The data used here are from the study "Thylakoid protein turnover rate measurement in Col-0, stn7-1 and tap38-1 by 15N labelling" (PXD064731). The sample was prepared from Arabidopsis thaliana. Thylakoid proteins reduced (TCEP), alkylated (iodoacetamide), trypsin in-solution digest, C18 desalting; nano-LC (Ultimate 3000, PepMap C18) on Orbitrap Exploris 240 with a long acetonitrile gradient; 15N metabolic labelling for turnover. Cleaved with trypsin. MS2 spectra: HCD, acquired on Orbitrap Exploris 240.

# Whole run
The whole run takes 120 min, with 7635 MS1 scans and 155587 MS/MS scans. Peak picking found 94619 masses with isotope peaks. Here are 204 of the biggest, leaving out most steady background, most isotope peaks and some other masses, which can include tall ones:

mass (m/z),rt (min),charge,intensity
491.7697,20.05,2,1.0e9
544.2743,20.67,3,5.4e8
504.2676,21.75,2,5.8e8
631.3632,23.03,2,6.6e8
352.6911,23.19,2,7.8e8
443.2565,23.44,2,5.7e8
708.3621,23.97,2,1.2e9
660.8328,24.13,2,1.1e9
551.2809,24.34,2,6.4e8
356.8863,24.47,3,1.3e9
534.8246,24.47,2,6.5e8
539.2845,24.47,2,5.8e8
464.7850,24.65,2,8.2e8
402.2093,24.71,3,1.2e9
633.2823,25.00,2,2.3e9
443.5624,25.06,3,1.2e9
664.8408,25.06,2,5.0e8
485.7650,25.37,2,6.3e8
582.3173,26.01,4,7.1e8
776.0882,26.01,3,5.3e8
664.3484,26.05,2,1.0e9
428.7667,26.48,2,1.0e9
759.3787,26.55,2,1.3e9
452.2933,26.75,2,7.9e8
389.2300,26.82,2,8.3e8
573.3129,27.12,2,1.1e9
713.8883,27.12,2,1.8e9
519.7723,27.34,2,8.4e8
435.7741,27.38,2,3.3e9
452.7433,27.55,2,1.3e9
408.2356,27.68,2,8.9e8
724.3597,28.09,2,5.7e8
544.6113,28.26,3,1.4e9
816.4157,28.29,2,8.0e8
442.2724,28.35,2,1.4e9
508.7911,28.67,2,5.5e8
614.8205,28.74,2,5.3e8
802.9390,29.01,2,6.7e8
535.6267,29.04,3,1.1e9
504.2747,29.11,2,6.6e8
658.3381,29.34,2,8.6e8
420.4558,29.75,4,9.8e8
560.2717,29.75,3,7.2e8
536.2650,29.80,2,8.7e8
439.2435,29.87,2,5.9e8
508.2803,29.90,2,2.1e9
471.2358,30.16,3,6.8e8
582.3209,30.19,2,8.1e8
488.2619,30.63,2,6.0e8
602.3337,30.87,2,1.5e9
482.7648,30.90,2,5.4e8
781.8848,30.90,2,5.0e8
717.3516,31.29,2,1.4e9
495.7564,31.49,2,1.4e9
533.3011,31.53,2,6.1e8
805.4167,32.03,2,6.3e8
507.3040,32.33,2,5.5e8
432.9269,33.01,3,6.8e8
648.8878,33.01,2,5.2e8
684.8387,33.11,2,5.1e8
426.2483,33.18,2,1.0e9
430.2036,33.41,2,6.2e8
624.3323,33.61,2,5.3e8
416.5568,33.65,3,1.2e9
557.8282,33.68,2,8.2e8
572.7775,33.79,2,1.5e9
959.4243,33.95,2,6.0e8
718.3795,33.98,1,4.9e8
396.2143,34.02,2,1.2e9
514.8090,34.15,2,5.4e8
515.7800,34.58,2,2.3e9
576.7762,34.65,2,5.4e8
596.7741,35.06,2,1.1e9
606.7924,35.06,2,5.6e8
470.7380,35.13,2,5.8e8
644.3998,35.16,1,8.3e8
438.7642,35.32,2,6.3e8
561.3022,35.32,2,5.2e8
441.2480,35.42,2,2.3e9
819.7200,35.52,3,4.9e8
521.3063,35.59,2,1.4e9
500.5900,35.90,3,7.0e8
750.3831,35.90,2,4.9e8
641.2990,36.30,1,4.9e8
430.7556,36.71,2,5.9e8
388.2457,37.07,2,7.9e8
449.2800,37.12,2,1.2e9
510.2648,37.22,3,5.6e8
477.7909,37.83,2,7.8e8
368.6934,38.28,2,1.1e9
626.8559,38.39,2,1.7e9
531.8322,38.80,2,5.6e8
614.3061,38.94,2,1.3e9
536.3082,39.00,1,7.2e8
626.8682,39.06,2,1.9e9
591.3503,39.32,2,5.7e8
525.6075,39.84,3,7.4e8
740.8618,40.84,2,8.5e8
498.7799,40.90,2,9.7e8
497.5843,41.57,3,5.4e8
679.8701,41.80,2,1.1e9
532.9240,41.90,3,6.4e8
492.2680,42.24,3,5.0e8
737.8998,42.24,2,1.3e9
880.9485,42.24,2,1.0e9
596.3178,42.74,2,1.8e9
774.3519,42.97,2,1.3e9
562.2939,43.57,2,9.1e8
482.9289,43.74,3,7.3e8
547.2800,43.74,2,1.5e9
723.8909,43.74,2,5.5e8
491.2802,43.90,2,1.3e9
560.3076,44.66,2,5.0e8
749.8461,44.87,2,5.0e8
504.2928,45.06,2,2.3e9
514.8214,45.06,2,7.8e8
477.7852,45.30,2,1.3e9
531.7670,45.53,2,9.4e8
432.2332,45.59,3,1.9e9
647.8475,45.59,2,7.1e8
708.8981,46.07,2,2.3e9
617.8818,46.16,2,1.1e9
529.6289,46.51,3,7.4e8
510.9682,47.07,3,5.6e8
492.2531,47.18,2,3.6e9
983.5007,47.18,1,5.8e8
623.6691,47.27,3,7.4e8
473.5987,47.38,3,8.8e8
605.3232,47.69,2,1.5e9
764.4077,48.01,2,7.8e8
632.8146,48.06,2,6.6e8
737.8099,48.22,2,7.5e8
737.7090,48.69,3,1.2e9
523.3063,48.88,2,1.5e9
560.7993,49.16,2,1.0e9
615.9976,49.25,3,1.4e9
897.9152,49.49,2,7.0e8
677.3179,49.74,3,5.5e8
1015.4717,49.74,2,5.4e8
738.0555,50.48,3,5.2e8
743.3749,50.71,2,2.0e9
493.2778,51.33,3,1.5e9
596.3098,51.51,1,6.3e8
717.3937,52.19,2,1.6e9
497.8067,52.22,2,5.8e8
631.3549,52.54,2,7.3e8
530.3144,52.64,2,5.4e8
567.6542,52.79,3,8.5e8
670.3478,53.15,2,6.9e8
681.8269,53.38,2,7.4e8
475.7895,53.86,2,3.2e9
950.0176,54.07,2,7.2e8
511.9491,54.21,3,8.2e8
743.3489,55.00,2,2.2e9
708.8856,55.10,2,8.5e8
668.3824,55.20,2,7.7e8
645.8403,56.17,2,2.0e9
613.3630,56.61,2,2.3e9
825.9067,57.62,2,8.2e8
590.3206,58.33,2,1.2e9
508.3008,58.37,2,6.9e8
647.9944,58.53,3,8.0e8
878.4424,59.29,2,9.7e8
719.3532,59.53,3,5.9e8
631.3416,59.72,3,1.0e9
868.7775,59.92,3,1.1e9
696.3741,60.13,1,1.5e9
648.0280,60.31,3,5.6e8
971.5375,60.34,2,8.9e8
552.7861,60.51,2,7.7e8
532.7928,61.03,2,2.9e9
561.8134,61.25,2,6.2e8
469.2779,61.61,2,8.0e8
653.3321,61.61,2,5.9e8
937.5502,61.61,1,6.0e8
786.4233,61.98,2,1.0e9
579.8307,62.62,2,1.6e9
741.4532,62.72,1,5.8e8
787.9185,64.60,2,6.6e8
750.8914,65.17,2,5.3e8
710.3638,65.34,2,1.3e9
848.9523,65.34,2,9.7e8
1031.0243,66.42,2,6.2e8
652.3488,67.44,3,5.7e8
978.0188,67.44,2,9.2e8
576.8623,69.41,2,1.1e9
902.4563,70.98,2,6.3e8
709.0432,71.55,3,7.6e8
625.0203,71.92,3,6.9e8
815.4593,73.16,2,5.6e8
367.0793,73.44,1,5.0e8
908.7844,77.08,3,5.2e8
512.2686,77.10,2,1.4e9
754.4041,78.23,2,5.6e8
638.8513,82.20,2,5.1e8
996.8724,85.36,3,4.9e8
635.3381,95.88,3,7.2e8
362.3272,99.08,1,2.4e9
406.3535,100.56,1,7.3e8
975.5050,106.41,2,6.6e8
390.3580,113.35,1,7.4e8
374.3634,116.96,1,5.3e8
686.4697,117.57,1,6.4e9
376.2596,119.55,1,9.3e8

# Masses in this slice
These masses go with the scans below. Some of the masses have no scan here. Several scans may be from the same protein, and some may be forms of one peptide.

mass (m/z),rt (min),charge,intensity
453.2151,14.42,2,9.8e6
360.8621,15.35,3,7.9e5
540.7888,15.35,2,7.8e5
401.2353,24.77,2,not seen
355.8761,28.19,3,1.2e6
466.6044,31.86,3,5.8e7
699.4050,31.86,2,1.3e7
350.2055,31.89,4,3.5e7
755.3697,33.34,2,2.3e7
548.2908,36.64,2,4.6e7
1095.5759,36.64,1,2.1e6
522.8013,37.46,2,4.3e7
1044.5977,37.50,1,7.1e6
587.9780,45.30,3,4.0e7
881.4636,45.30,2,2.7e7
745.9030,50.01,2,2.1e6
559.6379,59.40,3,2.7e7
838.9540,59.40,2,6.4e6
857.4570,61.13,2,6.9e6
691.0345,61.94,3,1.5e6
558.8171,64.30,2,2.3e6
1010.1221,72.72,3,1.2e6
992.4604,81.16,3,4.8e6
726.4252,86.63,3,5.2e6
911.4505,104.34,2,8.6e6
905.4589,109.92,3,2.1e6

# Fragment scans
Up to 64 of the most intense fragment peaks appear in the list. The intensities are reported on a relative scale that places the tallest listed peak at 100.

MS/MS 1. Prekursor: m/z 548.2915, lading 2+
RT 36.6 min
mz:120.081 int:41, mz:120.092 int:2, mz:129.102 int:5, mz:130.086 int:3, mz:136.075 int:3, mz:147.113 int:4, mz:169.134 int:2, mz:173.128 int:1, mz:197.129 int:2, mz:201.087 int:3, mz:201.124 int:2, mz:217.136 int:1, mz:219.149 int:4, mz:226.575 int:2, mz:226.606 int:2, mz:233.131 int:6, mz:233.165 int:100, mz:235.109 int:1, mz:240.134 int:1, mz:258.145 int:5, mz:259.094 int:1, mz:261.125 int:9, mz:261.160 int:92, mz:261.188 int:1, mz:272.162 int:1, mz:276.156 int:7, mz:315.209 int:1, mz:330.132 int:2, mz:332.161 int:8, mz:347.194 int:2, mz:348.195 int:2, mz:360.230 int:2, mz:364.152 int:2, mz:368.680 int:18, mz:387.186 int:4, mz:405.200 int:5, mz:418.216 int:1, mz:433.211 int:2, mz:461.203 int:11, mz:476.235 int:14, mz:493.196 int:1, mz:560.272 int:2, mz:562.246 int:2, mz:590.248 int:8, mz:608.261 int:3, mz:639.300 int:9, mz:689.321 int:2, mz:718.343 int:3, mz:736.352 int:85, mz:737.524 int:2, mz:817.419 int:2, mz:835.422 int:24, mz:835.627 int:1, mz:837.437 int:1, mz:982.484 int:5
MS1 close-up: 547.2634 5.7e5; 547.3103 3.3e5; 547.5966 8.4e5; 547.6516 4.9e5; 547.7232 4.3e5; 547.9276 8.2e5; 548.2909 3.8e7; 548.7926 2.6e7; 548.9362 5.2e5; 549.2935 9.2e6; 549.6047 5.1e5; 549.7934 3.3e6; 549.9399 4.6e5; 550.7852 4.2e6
Labelled peaks: 147.113: y(1)+ +K, 276.156: y(2)+ +E, 405.200: y(3)+ +E, 476.235: y(4)+ +A, 639.300: y(5)+ +Y, 736.352: y(6)+ +P, 368.680: y(6)++, 835.422: y(7)+ +V, 418.216: y(7)++, 982.484: y(8)+ +F, 261.160: b(2)+ +LF, 360.230: b(3)+ +V, 129.102: y(1)-H2O+, 130.086: y(1)-NH3+, 258.145: y(2)-H2O+, 387.186: y(3)-H2O+, 718.343: y(6)-H2O+, 817.419: y(7)-H2O+, 233.165: a(2)+, 169.134: int VP-CO, 197.129: int VP, 201.087: int AE, 235.109: int YA, 259.094: int EE, 261.125: int PY, 330.132: int AEE, 332.161: int PYA, 364.152: int YAE, 461.203: int PYAE, 493.196: int YAEE, 590.248: int PYAEE, 120.081: imm(F), 136.075: imm(Y)
Best candidate: LFVPYAEEK (very high)
Protein: Photosynthetic NDH subunit of subcomplex B 1, chloroplastic (PNSB1, Q9S9N6)

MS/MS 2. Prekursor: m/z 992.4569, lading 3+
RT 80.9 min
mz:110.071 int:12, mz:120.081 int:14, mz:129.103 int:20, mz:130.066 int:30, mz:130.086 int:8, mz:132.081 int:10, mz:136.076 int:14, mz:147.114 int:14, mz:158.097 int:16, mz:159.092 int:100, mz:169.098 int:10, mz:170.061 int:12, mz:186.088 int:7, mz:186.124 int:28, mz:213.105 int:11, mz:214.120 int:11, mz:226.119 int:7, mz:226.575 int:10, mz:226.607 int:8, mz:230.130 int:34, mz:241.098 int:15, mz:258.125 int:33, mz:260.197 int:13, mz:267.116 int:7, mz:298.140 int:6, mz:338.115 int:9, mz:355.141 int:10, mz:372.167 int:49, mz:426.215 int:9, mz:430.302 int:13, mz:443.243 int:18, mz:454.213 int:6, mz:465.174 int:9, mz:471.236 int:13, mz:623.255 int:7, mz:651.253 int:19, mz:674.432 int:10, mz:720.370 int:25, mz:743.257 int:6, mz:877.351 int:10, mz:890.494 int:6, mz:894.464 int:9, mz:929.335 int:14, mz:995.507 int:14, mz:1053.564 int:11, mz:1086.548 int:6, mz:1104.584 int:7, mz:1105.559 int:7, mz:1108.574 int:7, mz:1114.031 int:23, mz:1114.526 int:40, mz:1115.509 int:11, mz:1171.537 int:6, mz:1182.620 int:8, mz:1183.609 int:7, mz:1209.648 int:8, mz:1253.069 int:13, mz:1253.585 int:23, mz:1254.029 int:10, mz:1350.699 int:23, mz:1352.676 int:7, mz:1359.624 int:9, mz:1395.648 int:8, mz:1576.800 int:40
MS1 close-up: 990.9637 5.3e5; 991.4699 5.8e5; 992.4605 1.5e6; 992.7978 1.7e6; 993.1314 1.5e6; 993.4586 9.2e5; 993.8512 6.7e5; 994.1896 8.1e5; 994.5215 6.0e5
Labelled peaks: 147.114: y(1)+ +K, 260.197: y(2)+ +L, 430.302: y(4)+ +GL, 674.432: y(6)+ +MI, 890.494: y(8)+ +TD, 1053.564: y(9)+ +Y, 1182.620: y(10)+ +E, 1350.699: y(12)+ +PA, 1576.800: y(14)+ +PE, 1114.031: y(19)++, 1171.537: y(20)++ +D, 1253.069: y(21)++ +Y, 1359.624: y(23)++ +NV, 258.125: b(2)+ +WA, 372.167: b(3)+ +N, 471.236: b(4)+ +V, 129.103: y(1)-H2O+, 130.086: y(1)-NH3+, 355.141: b(3)-NH3+, 454.213: b(4)-NH3+, 230.130: a(2)+, 443.243: a(4)+, 169.098: int PA, 186.088: int AN, 186.124: int NV-CO, 214.120: int NV, 298.140: int EPA, 465.174: int PDDH, 651.253: int PDDHW, 110.071: imm(H), 136.076: imm(Y), 159.092: imm(W), 1114.526: y(19)++ M+1
Best candidate: WANVYDPDDHWPEPAEYTDMIGLLK (very high)
Protein: Photosynthetic NDH subunit of subcomplex B 1, chloroplastic (PNSB1, Q9S9N6)

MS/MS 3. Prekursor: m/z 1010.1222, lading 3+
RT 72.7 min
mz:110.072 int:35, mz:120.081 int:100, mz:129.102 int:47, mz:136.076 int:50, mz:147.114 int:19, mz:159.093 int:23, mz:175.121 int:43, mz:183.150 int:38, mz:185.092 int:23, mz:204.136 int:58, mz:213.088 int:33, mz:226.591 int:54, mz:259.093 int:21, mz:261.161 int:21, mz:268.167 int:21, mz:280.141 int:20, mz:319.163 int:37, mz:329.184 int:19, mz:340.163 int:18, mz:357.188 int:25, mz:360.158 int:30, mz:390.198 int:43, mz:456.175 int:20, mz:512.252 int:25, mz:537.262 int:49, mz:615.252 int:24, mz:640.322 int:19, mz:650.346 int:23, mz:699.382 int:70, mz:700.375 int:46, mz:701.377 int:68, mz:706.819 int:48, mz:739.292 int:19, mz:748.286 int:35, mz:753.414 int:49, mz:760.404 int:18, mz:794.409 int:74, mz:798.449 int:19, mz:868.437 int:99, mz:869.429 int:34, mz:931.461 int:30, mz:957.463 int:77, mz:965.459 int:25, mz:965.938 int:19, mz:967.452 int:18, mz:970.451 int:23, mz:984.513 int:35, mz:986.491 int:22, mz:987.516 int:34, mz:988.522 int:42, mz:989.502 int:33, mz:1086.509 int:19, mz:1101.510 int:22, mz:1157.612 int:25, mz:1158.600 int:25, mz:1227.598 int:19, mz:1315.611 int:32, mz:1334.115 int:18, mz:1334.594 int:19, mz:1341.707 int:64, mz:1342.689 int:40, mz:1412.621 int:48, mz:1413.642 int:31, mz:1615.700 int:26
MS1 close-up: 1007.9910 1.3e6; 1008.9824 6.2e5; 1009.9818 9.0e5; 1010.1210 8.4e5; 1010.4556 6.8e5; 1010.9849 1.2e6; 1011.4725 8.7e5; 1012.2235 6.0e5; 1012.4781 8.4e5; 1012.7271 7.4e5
Labelled peaks: 147.114: y(1)+ +K, 204.136: y(2)+ +G, 319.163: y(3)+ +D, 390.198: y(4)+ +A, 537.262: y(5)+ +F, 650.346: y(6)+ +L, 794.409: y(8)+ +GS, 957.463: y(9)+ +Y, 1086.509: y(10)+ +E, 1412.621: y(13)+ +PDN, 706.819: y(13)++, 357.188: b(3)+ +KNN, 640.322: b(5)+ +PW, 753.414: b(6)+ +L, 868.437: b(7)+ +D, 1227.598: b(10)+ +PFD, 1615.700: b(14)+, 129.102: y(1)-H2O+, 340.163: b(3)-NH3+, 185.092: int DP-CO, 213.088: int DP, 261.161: int LF, 456.175: int PDNE, 512.252: int PWLD, 120.081: imm(F), 136.076: imm(Y), 159.093: imm(W)
Best candidate: KNNPWLDPFDSGEDPDNEYGSLFADGK picked at isotope +1 (very high)
Protein: Photosynthetic NDH subunit of subcomplex B 1, chloroplastic (PNSB1, Q9S9N6)

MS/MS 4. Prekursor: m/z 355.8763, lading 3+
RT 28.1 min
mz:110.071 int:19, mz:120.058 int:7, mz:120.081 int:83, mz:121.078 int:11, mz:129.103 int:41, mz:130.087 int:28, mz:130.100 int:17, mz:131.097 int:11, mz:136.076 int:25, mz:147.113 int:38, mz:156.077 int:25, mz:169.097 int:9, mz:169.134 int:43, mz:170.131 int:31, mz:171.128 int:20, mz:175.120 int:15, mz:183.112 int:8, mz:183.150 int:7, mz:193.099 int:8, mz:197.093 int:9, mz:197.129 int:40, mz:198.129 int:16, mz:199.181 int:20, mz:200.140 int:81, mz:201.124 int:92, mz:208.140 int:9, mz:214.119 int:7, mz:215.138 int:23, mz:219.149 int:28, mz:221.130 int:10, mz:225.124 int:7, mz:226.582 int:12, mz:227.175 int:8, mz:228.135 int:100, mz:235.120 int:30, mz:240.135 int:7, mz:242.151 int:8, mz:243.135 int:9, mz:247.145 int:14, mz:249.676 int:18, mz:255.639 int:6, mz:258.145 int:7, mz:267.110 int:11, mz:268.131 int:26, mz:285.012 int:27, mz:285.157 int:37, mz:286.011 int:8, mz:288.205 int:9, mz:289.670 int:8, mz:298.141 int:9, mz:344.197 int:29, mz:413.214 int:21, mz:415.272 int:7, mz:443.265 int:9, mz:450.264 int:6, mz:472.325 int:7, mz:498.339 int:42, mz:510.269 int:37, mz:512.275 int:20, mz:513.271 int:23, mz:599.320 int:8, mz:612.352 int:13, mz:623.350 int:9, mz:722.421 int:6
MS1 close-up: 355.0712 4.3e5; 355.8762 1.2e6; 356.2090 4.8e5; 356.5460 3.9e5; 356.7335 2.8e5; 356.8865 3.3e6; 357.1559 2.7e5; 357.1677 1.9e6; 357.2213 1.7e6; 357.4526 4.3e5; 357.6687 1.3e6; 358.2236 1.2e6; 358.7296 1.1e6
Labelled peaks: 147.113: y(1)+ +K, 413.214: y(3)+ +HE, 510.269: y(4)+ +P, 255.639: y(4)++, 623.350: y(5)+ +I, 722.421: y(6)+ +V, 197.129: b(2)+ +PV, 344.197: b(3)+ +F, 443.265: b(4)+ +V, 129.103: y(1)-H2O+, 130.087: y(1)-NH3+, 258.145: y(2)-H2O+, 169.134: a(2)+, 415.272: a(4)+, 110.071: imm(H), 120.081: imm(F)
Best candidate: PVFVIPHEK (very high)
Protein: Photosynthetic NDH subunit of subcomplex B 1, chloroplastic (PNSB1, Q9S9N6)

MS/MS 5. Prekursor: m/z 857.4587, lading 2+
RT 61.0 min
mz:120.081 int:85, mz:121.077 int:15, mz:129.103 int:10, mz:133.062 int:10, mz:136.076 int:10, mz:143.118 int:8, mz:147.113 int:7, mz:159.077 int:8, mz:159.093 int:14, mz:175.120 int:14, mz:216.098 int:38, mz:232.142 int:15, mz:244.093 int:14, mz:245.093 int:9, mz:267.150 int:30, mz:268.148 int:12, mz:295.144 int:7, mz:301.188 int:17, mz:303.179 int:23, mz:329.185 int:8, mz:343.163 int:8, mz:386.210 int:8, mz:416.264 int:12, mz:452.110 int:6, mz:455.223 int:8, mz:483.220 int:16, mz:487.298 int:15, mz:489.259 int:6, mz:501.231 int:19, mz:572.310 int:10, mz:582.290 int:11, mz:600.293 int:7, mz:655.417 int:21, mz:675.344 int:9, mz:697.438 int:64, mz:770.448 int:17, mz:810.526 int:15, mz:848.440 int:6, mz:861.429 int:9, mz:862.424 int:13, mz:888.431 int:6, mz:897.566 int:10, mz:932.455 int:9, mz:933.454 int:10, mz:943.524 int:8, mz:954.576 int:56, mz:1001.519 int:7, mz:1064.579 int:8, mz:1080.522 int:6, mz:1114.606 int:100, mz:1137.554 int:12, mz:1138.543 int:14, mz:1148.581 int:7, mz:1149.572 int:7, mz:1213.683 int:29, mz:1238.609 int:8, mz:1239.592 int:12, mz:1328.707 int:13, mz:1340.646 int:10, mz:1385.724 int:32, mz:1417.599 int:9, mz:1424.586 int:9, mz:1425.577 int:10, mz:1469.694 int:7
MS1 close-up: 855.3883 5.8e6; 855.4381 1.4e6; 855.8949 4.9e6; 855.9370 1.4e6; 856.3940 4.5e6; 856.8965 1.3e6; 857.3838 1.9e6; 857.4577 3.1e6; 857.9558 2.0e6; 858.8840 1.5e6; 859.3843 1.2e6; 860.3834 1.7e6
Labelled peaks: 175.120: y(1)+ +R, 232.142: y(2)+ +G, 303.179: y(3)+ +A, 416.264: y(4)+ +L, 487.298: y(5)+ +A, 697.438: y(7)+ +PI, 810.526: y(8)+ +L, 897.566: y(9)+ +S, 954.576: y(10)+ +G, 1114.606: y(11)+ +C(cam), 1213.683: y(12)+ +V, 1328.707: y(13)+ +D, 1385.724: y(14)+ +G, 159.077: b(2)+ +TG, 216.098: b(3)+ +G, 329.185: b(4)+ +L, 386.210: b(5)+ +G, 501.231: b(6)+ +D, 600.293: b(7)+ +V, 483.220: b(6)-H2O+, 582.290: b(7)-H2O+, 301.188: a(4)+, 848.440: p-H2O++, 343.163: int GLGD
Best candidate: TGGLGDVC(cam)GSLPIALAGR (very high)
Protein: Starch synthase 1, chloroplastic/amyloplastic (SS1, Q9FNF2)

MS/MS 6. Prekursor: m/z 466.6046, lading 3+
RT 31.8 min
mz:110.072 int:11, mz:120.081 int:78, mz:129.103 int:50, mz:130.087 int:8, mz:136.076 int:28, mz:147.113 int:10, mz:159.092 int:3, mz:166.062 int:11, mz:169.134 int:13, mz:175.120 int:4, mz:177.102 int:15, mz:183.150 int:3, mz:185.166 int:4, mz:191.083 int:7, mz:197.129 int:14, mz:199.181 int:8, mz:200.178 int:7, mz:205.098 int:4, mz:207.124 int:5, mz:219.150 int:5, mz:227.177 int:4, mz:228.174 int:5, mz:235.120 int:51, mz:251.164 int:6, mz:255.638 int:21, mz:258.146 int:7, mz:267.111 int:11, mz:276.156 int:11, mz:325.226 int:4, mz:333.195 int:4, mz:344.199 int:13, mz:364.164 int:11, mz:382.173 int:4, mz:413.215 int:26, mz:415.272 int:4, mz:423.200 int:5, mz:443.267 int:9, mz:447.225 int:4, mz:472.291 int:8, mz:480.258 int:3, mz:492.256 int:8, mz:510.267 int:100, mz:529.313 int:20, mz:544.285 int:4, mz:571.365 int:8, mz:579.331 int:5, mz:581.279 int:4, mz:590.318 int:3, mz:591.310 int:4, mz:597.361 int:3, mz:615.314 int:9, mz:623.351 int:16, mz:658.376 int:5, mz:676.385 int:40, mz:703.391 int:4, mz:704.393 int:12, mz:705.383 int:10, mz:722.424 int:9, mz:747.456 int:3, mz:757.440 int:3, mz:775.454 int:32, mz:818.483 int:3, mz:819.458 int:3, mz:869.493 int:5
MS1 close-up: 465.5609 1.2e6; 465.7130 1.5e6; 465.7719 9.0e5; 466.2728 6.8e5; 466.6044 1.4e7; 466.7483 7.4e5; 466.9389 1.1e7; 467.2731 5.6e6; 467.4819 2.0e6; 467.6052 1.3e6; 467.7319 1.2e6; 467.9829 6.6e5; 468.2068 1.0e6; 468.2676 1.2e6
Relative to scan 4, the neutral mass is about 332.18 Da heavier. The peaks in common include that scan's y(1)+, y(3)+, y(4)+, y(4)++, y(5)+ and y(6)+. Moved by the same mass: that scan's b(2)+ to 529.313 (b(5)+ here), b(3)+ to 676.385 (b(6)+ here), b(4)+ to 775.454 (b(7)+ here).
Labelled peaks: 147.113: y(1)+ +K, 276.156: y(2)+ +E, 413.215: y(3)+ +H, 510.267: y(4)+ +P, 255.638: y(4)++, 623.351: y(5)+ +I, 722.424: y(6)+ +V, 869.493: y(7)+ +F, 597.361: y(10)++ +KPV, 205.098: b(2)+ +GF, 333.195: b(3)+ +K, 529.313: b(5)+ +PV, 676.385: b(6)+ +F, 775.454: b(7)+ +V, 129.103: y(1)-H2O+, 130.087: y(1)-NH3+, 258.146: y(2)-H2O+, 492.256: y(4)-H2O+, 658.376: b(6)-H2O+, 757.440: b(7)-H2O+, 177.102: a(2)+, 747.456: a(7)+, 169.134: int PV-CO, 197.129: int PV, 207.124: int PH-CO, 235.120: int PH, 267.111: int HE, 325.226: int KPV, 344.199: int PVF, 364.164: int PHE, 443.267: int PVFV, 472.291: int FKPV, 110.072: imm(H), 120.081: imm(F)
Best candidate: GFKPVFVIPHEK (very high)
Protein: Photosynthetic NDH subunit of subcomplex B 1, chloroplastic (PNSB1, Q9S9N6)

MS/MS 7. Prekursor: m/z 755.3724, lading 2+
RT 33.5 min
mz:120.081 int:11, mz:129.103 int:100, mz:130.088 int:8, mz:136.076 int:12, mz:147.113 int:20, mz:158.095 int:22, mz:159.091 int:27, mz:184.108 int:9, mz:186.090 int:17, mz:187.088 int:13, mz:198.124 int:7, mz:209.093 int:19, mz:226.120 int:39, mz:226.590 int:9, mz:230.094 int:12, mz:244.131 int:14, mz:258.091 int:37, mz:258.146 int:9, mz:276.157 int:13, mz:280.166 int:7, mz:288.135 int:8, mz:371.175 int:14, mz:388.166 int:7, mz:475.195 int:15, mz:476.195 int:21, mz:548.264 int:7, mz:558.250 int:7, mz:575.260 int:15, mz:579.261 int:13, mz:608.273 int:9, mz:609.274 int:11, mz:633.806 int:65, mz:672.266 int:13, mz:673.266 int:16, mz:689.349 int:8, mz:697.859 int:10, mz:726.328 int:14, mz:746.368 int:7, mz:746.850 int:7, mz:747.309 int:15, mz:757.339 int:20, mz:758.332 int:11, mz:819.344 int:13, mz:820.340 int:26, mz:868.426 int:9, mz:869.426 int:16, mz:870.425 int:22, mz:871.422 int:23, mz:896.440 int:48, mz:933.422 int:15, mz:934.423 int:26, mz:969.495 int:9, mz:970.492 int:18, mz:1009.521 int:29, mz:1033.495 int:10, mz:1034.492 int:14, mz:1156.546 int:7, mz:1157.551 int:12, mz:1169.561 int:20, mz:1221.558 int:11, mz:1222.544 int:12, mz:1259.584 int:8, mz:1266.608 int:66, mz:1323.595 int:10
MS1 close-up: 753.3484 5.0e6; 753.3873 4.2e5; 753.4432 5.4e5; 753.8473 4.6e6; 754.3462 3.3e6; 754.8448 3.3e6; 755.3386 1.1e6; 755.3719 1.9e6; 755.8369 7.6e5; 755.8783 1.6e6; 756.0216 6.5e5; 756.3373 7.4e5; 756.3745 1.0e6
Labelled peaks: 147.113: y(1)+ +K, 276.157: y(2)+ +E, 579.261: y(5)+ +SSE, 726.328: y(6)+ +F, 896.440: y(8)+ +GL, 1009.521: y(9)+ +I, 1169.561: y(10)+ +C(cam), 1266.608: y(11)+ +P, 633.806: y(11)++, 697.859: y(12)++ +K, 244.131: b(2)+ +DK, 129.103: y(1)-H2O+, 130.088: y(1)-NH3+, 258.146: y(2)-H2O+, 388.166: y(3)-NH3+, 689.349: y(12)-NH3++, 226.120: b(2)-H2O+, 609.274: b(11)-NH3++, 746.368: p-H2O++, 746.850: p-NH3++, 371.175: int PC(cam)I, 120.081: imm(F)
Best candidate: DKPC(cam)IGLFSSEEK (very high)
Protein: Photosynthetic NDH subunit of subcomplex B 1, chloroplastic (PNSB1, Q9S9N6)

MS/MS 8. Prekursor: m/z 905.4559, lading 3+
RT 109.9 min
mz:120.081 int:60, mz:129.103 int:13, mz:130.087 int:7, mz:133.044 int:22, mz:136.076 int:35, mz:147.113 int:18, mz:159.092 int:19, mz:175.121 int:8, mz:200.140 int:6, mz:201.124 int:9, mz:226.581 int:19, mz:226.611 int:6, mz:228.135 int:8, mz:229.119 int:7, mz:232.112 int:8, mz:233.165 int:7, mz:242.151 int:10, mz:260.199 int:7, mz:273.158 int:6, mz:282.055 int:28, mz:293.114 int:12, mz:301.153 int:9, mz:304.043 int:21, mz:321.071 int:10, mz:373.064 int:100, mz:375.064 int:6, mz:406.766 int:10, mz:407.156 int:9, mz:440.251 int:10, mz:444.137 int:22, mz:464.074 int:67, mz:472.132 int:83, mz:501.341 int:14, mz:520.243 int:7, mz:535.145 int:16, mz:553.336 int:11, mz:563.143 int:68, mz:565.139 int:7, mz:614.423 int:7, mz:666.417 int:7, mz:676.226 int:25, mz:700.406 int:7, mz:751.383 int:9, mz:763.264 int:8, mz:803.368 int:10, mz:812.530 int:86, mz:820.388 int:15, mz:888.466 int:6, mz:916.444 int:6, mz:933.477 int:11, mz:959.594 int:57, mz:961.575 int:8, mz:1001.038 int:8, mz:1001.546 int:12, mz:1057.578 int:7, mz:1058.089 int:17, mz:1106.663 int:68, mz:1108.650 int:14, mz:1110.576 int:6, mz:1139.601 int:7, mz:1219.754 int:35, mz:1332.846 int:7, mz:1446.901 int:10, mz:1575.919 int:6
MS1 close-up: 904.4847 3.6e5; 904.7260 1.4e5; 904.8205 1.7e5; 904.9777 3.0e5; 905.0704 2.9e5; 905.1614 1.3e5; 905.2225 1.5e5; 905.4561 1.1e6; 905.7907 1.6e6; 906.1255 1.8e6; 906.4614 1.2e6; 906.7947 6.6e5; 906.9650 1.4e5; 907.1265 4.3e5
Labelled peaks: 147.113: y(1)+ +K, 260.199: y(2)+ +I, 501.341: y(4)+ +QL, 614.423: y(5)+ +I, 812.530: y(7)+ +PT, 406.766: y(7)++, 959.594: y(8)+ +F, 1106.663: y(9)+ +F, 1219.754: y(10)+ +L, 1332.846: y(11)+ +L, 1575.919: y(13)+ +EN, 304.043: b(2)+ +C(pyrocam)C(cam), 464.074: b(3)+ +C(cam), 563.143: b(4)+ +V, 676.226: b(5)+ +I, 763.264: b(6)+ +S, 129.103: y(1)-H2O+, 130.087: y(1)-NH3+, 535.145: a(4)+, 200.140: int NL-CO, 201.124: int IS, 228.135: int NL, 242.151: int IQ, 293.114: int YE, 301.153: int SGGV, 321.071: int C(cam)C(cam), 407.156: int YEN, 440.251: int PTIQ, 520.243: int YENL, 553.336: int PTIQL, 666.417: int PTIQLI, 120.081: imm(F), 133.044: imm(C(cam)), 136.076: imm(Y)
Best candidate: C(pyrocam)C(cam)C(cam)VISGGVYENLLFFPTIQLIK (high)
Protein: Photosynthetic NDH subunit of subcomplex B 1, chloroplastic (PNSB1, Q9S9N6)

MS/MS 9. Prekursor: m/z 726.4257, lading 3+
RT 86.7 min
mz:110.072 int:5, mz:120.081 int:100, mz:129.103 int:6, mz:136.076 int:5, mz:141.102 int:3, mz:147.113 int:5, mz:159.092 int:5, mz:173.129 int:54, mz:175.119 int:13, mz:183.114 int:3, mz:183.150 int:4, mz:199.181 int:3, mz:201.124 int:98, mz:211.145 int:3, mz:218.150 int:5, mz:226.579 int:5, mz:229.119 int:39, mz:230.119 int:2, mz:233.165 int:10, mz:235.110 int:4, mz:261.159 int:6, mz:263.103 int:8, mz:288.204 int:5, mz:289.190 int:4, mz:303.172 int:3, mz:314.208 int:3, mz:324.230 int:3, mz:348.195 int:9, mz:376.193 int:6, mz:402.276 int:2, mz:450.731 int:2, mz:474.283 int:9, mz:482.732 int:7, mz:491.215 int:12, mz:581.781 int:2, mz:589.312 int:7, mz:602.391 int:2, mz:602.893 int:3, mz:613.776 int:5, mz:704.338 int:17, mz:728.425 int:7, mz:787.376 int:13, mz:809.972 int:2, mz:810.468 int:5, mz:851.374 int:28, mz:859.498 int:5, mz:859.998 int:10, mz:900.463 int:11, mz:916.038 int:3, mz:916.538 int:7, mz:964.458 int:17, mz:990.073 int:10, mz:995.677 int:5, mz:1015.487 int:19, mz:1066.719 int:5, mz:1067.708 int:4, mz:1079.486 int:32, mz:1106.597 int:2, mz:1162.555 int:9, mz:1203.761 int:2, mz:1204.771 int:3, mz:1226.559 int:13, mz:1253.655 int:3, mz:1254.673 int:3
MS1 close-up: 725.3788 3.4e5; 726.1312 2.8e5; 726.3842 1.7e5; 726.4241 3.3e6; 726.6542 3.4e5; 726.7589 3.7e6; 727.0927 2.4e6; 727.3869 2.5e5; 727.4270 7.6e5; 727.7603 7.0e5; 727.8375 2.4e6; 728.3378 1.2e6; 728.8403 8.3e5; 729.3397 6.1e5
Labelled peaks: 147.113: y(1)+ +K, 218.150: y(2)+ +A, 289.190: y(3)+ +A, 402.276: y(4)+ +L, 201.124: b(2)+ +SL, 348.195: b(3)+ +F, 129.103: y(1)-H2O+, 183.114: b(2)-H2O+, 173.129: a(2)+, 183.150: int PI-CO, 211.145: int PI, 233.165: int LF-CO, 261.159: int LF, 324.230: int PIL, 110.072: imm(H), 120.081: imm(F), 159.092: imm(W)
Best candidate: SLFLVNDWHAGLVPILLAAK (high)
Protein: Starch synthase 1, chloroplastic/amyloplastic (SS1, Q9FNF2)

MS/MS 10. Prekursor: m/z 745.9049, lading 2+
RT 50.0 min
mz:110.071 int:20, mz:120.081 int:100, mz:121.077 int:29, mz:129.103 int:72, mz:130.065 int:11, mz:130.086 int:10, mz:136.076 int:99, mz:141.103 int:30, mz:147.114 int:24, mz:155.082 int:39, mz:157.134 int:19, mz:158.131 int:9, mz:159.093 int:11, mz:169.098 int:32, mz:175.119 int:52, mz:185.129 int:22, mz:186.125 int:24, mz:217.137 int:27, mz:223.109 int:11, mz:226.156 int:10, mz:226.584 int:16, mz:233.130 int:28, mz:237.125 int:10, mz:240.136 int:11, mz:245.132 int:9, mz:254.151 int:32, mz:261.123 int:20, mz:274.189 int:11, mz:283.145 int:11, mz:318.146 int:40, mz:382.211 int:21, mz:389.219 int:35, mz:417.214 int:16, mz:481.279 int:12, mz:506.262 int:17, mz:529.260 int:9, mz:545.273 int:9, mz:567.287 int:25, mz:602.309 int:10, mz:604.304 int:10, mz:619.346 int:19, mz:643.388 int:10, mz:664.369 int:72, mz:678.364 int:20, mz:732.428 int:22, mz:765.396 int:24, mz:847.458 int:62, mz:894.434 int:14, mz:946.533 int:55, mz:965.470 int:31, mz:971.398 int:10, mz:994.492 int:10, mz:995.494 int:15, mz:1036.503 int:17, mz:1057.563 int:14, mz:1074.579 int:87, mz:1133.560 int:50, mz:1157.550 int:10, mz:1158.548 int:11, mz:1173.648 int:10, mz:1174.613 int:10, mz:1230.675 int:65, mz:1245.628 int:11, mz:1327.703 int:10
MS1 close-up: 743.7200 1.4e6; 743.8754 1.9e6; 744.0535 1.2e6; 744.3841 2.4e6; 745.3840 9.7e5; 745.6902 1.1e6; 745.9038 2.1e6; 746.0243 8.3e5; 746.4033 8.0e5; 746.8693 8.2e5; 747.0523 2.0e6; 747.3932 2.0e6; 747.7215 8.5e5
Labelled peaks: 175.119: y(1)+ +R, 506.262: y(4)+ +TTE, 619.346: y(5)+ +L, 732.428: y(6)+ +I, 847.458: y(7)+ +D, 946.533: y(8)+ +V, 1074.579: y(9)+ +Q, 1173.648: y(10)+ +V, 1230.675: y(11)+ +G, 1327.703: y(12)+ +P, 664.369: y(12)++, 261.123: b(2)+ +YP, 318.146: b(3)+ +G, 417.214: b(4)+ +V, 545.273: b(5)+ +Q, 602.309: y(5)-NH3+, 1057.563: y(9)-NH3+, 233.130: a(2)+, 389.219: a(4)+, 155.082: int PG, 254.151: int PGV, 382.211: int PGVQ, 481.279: int PGVQV, 136.076: imm(Y)
Best candidate: YPGVQVDILTTER (very high)
Protein: Photosynthetic NDH subunit of subcomplex B 1, chloroplastic (PNSB1, Q9S9N6)

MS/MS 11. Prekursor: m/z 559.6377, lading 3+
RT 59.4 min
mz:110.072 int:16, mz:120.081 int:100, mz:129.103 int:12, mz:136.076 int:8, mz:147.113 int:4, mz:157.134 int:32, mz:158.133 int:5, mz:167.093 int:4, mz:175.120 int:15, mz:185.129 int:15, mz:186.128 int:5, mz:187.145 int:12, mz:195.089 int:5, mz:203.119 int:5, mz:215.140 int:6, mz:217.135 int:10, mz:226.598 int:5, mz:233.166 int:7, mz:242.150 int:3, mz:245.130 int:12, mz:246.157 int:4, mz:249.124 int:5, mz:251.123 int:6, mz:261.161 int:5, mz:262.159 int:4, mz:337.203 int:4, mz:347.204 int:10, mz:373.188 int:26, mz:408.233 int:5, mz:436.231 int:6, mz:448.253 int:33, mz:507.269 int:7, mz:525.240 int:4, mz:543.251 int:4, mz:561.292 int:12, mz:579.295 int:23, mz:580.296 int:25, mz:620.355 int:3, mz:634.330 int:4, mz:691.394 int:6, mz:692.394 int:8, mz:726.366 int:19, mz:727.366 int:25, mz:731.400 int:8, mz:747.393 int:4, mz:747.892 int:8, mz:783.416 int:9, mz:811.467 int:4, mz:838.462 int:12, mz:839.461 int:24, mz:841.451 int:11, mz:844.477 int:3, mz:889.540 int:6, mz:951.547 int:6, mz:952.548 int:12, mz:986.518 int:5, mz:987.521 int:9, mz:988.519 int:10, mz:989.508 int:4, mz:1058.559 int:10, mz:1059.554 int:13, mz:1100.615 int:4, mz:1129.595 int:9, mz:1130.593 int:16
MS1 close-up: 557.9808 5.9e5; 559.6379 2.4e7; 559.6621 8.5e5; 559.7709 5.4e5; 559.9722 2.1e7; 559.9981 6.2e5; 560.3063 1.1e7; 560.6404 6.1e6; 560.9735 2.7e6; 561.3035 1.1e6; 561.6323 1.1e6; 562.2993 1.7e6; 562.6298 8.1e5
Labelled peaks: 175.120: y(1)+ +R, 246.157: y(2)+ +A, 347.204: y(3)+ +T, 448.253: y(4)+ +T, 579.295: y(5)+ +M, 726.366: y(6)+ +F, 986.518: y(8)+ +FL, 185.129: b(2)+ +LA, 242.150: b(3)+ +G, 620.355: b(7)+, 691.394: b(8)+ +A, 838.462: b(9)+ +F, 951.547: b(10)+ +L, 157.134: a(2)+, 167.093: int GH-CO, 195.089: int GH, 233.166: int FL-CO, 261.161: int FL, 408.233: int FLF, 110.072: imm(H), 120.081: imm(F)
Best candidate: LAGLGHAAFLFMTTAR (very high)
Protein: Photosynthetic NDH subunit of subcomplex B 1, chloroplastic (PNSB1, Q9S9N6)

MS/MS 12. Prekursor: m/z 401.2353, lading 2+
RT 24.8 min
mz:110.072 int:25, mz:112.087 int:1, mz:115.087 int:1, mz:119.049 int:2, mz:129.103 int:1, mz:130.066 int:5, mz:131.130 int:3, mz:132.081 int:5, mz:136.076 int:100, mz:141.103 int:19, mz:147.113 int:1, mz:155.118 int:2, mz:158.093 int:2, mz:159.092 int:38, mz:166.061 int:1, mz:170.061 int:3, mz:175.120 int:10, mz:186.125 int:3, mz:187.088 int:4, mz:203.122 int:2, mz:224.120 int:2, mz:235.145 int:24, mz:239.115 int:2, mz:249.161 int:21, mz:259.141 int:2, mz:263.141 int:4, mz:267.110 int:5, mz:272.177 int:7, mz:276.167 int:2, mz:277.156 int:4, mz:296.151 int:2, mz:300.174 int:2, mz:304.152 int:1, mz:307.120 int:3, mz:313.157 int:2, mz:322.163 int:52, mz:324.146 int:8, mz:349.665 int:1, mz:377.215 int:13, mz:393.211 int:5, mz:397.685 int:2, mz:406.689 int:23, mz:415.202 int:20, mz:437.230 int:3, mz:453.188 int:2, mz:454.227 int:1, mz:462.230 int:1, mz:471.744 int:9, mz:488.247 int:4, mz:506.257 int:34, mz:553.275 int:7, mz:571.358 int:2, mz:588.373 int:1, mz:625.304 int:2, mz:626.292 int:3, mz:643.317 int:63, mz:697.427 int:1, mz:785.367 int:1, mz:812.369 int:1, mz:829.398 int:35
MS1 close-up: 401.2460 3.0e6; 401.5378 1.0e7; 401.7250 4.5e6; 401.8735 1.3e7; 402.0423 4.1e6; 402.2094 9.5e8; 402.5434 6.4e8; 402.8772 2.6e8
Labelled peaks: 175.120: y(1)+ +R, 272.177: y(2)+ +P, 571.358: y(5)+ +VIS, 158.093: y(1)-NH3+, 203.122: a(2)+, 112.087: imm(R-NH3)
Best candidate: VMVISPR (high)
Protein: Starch synthase 1, chloroplastic/amyloplastic (SS1, Q9FNF2)
Apparently also in the isolation window: VYLWHETTR [z=3] - 263.141: b(2)+, 276.167: y(2)+, 377.215: y(3)+, 506.257: y(4)+, 643.317: y(5)+, 829.398: y(6)+

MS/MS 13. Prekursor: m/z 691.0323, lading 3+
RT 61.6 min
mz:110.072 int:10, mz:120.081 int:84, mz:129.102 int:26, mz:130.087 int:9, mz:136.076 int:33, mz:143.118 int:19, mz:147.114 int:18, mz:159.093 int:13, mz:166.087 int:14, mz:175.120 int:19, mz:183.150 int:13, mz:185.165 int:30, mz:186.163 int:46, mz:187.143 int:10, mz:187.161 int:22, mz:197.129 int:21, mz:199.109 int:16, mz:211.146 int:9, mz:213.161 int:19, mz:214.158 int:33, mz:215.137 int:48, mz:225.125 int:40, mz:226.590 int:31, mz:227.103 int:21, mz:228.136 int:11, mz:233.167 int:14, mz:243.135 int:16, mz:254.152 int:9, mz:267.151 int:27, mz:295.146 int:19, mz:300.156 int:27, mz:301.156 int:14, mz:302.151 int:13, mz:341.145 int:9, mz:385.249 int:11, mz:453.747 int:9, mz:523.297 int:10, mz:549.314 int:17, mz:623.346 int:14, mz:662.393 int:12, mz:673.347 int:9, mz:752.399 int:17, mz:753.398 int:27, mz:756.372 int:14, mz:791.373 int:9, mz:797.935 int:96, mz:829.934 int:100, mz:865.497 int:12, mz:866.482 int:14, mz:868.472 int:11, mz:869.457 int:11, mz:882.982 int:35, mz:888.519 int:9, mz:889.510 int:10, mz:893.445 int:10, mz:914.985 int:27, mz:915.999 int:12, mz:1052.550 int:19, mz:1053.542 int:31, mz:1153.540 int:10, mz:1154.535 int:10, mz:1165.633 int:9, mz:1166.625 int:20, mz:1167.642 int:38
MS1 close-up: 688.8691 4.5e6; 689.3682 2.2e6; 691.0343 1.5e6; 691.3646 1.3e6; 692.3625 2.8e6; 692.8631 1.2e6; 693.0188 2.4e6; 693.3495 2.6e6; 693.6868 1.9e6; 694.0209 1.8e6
Labelled peaks: 175.120: y(1)+ +R, 549.314: y(5)+, 662.393: y(6)+ +I, 453.747: y(8)++ +PM(ox), 829.934: y(14)++, 914.985: y(16)++ +GL, 243.135: b(2)+ +EL, 300.156: b(3)+ +G, 797.935: y(14)-CH4SO++, 882.982: y(16)-CH4SO++, 225.125: b(2)-H2O+, 215.137: a(2)+, 120.081: imm(F)
Best candidate: ELGLPIRPEC(cam)PM(ox)IGFIGR (high)
Protein: Starch synthase 1, chloroplastic/amyloplastic (SS1, Q9FNF2)

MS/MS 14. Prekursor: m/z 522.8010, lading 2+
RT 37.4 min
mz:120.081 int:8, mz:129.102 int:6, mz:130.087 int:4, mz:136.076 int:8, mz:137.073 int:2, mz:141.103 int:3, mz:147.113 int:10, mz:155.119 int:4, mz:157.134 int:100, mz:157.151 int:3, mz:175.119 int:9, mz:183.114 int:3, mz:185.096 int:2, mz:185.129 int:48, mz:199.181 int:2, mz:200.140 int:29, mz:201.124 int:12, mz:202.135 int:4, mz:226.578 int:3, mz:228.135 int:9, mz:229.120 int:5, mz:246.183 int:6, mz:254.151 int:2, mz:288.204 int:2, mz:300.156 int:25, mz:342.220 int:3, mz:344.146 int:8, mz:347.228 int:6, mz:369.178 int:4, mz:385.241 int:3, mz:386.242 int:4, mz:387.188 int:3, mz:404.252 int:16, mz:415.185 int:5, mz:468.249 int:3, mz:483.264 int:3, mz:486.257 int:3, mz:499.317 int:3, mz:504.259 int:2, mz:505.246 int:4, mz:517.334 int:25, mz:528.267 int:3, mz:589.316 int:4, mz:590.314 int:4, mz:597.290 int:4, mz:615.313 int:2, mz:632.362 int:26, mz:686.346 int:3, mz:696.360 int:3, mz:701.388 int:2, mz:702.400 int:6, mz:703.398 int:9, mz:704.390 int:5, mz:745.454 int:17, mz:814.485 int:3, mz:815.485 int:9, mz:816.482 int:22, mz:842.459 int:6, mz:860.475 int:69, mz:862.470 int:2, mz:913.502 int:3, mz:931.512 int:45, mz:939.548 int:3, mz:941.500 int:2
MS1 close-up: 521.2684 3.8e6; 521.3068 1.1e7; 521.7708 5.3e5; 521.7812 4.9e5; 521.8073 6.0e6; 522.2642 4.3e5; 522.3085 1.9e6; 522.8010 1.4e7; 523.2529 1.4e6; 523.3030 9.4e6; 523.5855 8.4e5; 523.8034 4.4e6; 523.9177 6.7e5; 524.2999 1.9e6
Labelled peaks: 147.113: y(1)+ +K, 246.183: y(2)+ +V, 347.228: y(3)+ +T, 404.252: y(4)+ +G, 517.334: y(5)+ +I, 632.362: y(6)+ +D, 745.454: y(7)+ +I, 860.475: y(8)+ +D, 931.512: y(9)+ +A, 185.129: b(2)+ +LA, 300.156: b(3)+ +D, 528.267: b(5)+ +ID, 129.102: y(1)-H2O+, 130.087: y(1)-NH3+, 386.242: y(4)-H2O+, 842.459: y(8)-H2O+, 913.502: y(9)-H2O+, 157.134: a(2)+, 183.114: int TV-H2O, 201.124: int TV, 229.120: int DI, 344.146: int DID, 387.188: int DIGT, 415.185: int ADID
Best candidate: LADIDIGTVK (very high)
Protein: Photosynthetic NDH subunit of subcomplex B 1, chloroplastic (PNSB1, Q9S9N6)

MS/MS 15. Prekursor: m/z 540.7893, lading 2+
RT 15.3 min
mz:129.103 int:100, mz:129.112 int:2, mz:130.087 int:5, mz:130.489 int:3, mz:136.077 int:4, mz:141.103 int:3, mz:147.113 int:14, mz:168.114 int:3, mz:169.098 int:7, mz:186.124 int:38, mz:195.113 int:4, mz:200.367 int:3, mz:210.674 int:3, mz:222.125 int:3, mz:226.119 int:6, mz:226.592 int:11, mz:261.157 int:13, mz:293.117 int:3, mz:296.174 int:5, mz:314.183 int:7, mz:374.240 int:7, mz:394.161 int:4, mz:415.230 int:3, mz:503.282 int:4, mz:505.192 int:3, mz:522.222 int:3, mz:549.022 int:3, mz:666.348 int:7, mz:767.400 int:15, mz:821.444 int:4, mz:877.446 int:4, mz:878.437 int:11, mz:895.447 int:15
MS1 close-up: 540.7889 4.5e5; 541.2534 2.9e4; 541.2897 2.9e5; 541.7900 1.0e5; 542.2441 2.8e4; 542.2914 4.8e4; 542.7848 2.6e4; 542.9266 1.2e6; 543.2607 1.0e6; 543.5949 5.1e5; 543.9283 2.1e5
Labelled peaks: 147.113: y(1)+ +K, 261.157: y(2)+ +N, 374.240: y(3)+ +L, 503.282: y(4)+ +E, 666.348: y(5)+ +Y, 767.400: y(6)+ +T, 895.447: y(7)+ +Q, 186.124: b(2)+ +GK, 314.183: b(3)+ +Q, 415.230: b(4)+ +T, 129.103: y(1)-H2O+, 130.087: y(1)-NH3+, 877.446: y(7)-H2O+, 878.437: y(7)-NH3+, 168.114: b(2)-H2O+, 169.098: b(2)-NH3+, 296.174: b(3)-H2O+, 394.161: int TYE, 522.222: int QTYE, 136.077: imm(Y)
Best candidate: GKQTYELNK (very high)
Protein: Photosynthetic NDH subunit of subcomplex B 1, chloroplastic (PNSB1, Q9S9N6)

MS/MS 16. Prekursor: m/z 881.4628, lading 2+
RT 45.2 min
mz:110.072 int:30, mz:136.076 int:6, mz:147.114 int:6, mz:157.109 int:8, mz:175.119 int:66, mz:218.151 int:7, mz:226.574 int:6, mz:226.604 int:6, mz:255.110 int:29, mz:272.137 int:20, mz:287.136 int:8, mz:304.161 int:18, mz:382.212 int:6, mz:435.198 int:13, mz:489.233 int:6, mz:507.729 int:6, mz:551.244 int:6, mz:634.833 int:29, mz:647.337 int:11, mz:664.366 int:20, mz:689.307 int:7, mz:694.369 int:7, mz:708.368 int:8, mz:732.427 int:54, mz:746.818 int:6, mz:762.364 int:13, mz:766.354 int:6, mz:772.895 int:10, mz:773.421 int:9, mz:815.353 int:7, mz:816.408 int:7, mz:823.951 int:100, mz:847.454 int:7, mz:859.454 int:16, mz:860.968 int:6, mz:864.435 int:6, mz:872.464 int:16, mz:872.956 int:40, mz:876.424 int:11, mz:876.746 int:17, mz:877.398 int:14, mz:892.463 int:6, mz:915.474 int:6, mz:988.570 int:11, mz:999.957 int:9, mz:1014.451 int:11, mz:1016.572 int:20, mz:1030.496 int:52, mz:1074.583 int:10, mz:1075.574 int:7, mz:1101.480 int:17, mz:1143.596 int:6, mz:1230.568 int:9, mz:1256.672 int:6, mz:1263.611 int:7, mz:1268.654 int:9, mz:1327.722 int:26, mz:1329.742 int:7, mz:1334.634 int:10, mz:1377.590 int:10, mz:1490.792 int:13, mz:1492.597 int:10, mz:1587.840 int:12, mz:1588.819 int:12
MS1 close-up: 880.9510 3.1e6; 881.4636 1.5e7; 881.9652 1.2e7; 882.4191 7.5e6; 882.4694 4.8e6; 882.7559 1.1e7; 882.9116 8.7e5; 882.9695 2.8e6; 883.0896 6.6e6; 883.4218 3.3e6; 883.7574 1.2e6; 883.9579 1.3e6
Against scan 10, the neutral mass is about 271.12 Da heavier. Shared peaks include scan 10's y(1)+, y(6)+, y(7)+, y(9)+, y(12)+ and y(12)++. Shifted by that mass: that scan's b(5)+ to 816.408 (b(7)+ here).
Labelled peaks: 175.119: y(1)+ +R, 304.161: y(2)+ +E, 732.427: y(6)+, 847.454: y(7)+ +D, 1074.583: y(9)+ +QV, 1327.722: y(12)+ +PGV, 664.366: y(12)++, 1490.792: y(13)+ +Y, 823.951: y(14)++ +R, 272.137: b(2)+ +DR, 435.198: b(3)+ +Y, 816.408: b(7)+, 915.474: b(8)+ +V, 1030.496: b(9)+ +D, 1143.596: b(10)+ +I, 1256.672: b(11)+ +L, 157.109: y(1)-H2O+, 287.136: y(2)-NH3+, 489.233: y(4)-NH3+, 255.110: b(2)-NH3+, 872.464: p-H2O++, 872.956: p-NH3++, 382.212: int PGVQ, 136.076: imm(Y)
Best candidate: DRYPGVQVDILTTER (very high)
Protein: Photosynthetic NDH subunit of subcomplex B 1, chloroplastic (PNSB1, Q9S9N6)

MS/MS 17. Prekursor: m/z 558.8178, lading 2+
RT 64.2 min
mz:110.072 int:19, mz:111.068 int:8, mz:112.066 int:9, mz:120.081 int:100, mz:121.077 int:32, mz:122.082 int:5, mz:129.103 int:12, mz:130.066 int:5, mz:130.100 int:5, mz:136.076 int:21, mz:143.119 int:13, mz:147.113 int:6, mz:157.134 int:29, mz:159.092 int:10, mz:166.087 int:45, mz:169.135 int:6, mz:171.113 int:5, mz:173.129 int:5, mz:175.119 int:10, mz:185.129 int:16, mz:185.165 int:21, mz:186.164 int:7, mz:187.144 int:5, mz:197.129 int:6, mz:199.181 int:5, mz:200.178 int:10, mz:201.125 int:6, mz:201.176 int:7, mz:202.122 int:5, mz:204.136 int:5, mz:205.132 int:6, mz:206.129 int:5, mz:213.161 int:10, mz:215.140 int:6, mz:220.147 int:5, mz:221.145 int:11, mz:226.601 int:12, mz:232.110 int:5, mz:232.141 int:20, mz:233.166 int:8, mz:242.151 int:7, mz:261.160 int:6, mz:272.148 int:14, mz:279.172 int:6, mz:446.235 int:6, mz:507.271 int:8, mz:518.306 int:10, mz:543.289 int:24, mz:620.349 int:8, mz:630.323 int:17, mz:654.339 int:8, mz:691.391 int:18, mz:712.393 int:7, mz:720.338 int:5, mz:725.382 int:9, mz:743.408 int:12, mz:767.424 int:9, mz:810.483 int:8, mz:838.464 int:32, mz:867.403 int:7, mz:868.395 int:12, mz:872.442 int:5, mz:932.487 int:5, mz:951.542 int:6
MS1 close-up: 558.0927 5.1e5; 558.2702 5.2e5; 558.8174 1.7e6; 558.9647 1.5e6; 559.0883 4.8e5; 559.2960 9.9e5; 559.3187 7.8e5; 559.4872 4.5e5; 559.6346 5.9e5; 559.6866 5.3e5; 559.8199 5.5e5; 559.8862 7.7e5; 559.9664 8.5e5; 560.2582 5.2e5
Against scan 11, this peptide measures about 560.27 Da lighter. The peaks in common include that scan's b(2)+, b(3)+, b(7)+, b(8)+, b(9)+ and b(10)+.
Labelled peaks: 166.087: y(1)+ +F, 279.172: y(2)+ +L, 932.487: y(9)+, 185.129: b(2)+ +LA, 242.151: b(3)+ +G, 620.349: b(7)+, 691.391: b(8)+ +A, 838.464: b(9)+ +F, 951.542: b(10)+ +L, 261.160: y(2)-H2O+, 157.134: a(2)+, 110.072: imm(H), 120.081: imm(F)
Best candidate: LAGLGHAAFLF (very high)
Protein: Photosynthetic NDH subunit of subcomplex B 1, chloroplastic (PNSB1, Q9S9N6)

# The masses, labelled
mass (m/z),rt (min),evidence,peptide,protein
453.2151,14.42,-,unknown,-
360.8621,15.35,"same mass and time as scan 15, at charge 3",GKQTYELNK,PNSB1
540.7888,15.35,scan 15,GKQTYELNK,PNSB1
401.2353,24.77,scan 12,VMVISPR,SS1
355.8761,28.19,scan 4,PVFVIPHEK,PNSB1
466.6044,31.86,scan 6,GFKPVFVIPHEK,PNSB1
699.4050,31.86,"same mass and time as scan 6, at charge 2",GFKPVFVIPHEK,PNSB1
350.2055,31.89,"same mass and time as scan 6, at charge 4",GFKPVFVIPHEK,PNSB1
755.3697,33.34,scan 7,DKPC(cam)IGLFSSEEK,PNSB1
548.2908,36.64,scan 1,LFVPYAEEK,PNSB1
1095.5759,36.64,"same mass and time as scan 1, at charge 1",LFVPYAEEK,PNSB1
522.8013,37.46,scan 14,LADIDIGTVK,PNSB1
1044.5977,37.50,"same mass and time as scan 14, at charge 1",LADIDIGTVK,PNSB1
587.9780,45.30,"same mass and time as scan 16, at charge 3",DRYPGVQVDILTTER,PNSB1
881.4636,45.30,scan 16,DRYPGVQVDILTTER,PNSB1
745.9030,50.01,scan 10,YPGVQVDILTTER,PNSB1
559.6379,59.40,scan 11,LAGLGHAAFLFMTTAR,PNSB1
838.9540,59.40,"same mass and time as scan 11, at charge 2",LAGLGHAAFLFMTTAR,PNSB1
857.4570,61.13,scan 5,TGGLGDVC(cam)GSLPIALAGR,SS1
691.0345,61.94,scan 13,ELGLPIRPEC(cam)PM(ox)IGFIGR,SS1
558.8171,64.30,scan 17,LAGLGHAAFLF,PNSB1
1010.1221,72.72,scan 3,KNNPWLDPFDSGEDPDNEYGSLFADGK picked at isotope +1,PNSB1
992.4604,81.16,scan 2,WANVYDPDDHWPEPAEYTDMIGLLK,PNSB1
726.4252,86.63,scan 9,SLFLVNDWHAGLVPILLAAK,SS1
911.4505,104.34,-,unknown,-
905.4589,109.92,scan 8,C(pyrocam)C(cam)C(cam)VISGGVYENLLFFPTIQLIK,PNSB1

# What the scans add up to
- Scans 1, 2, 3, 4, 6, 7, 8, 10, 11, 14, 15, 16 and 17: 13 peptides of Photosynthetic NDH subunit of subcomplex B 1, chloroplastic (PNSB1, Q9S9N6). These scans cover residues 50-76, 118-164, 168-192, 204-219, 343-354, 403-415, 418-426 and 439-448 of its 461 residues.
- Scans 5, 9, 12 and 13: 4 peptides of Starch synthase 1, chloroplastic/amyloplastic (SS1, Q9FNF2). These scans cover residues 157-174, 178-184, 282-301 and 449-466 of its 652 residues.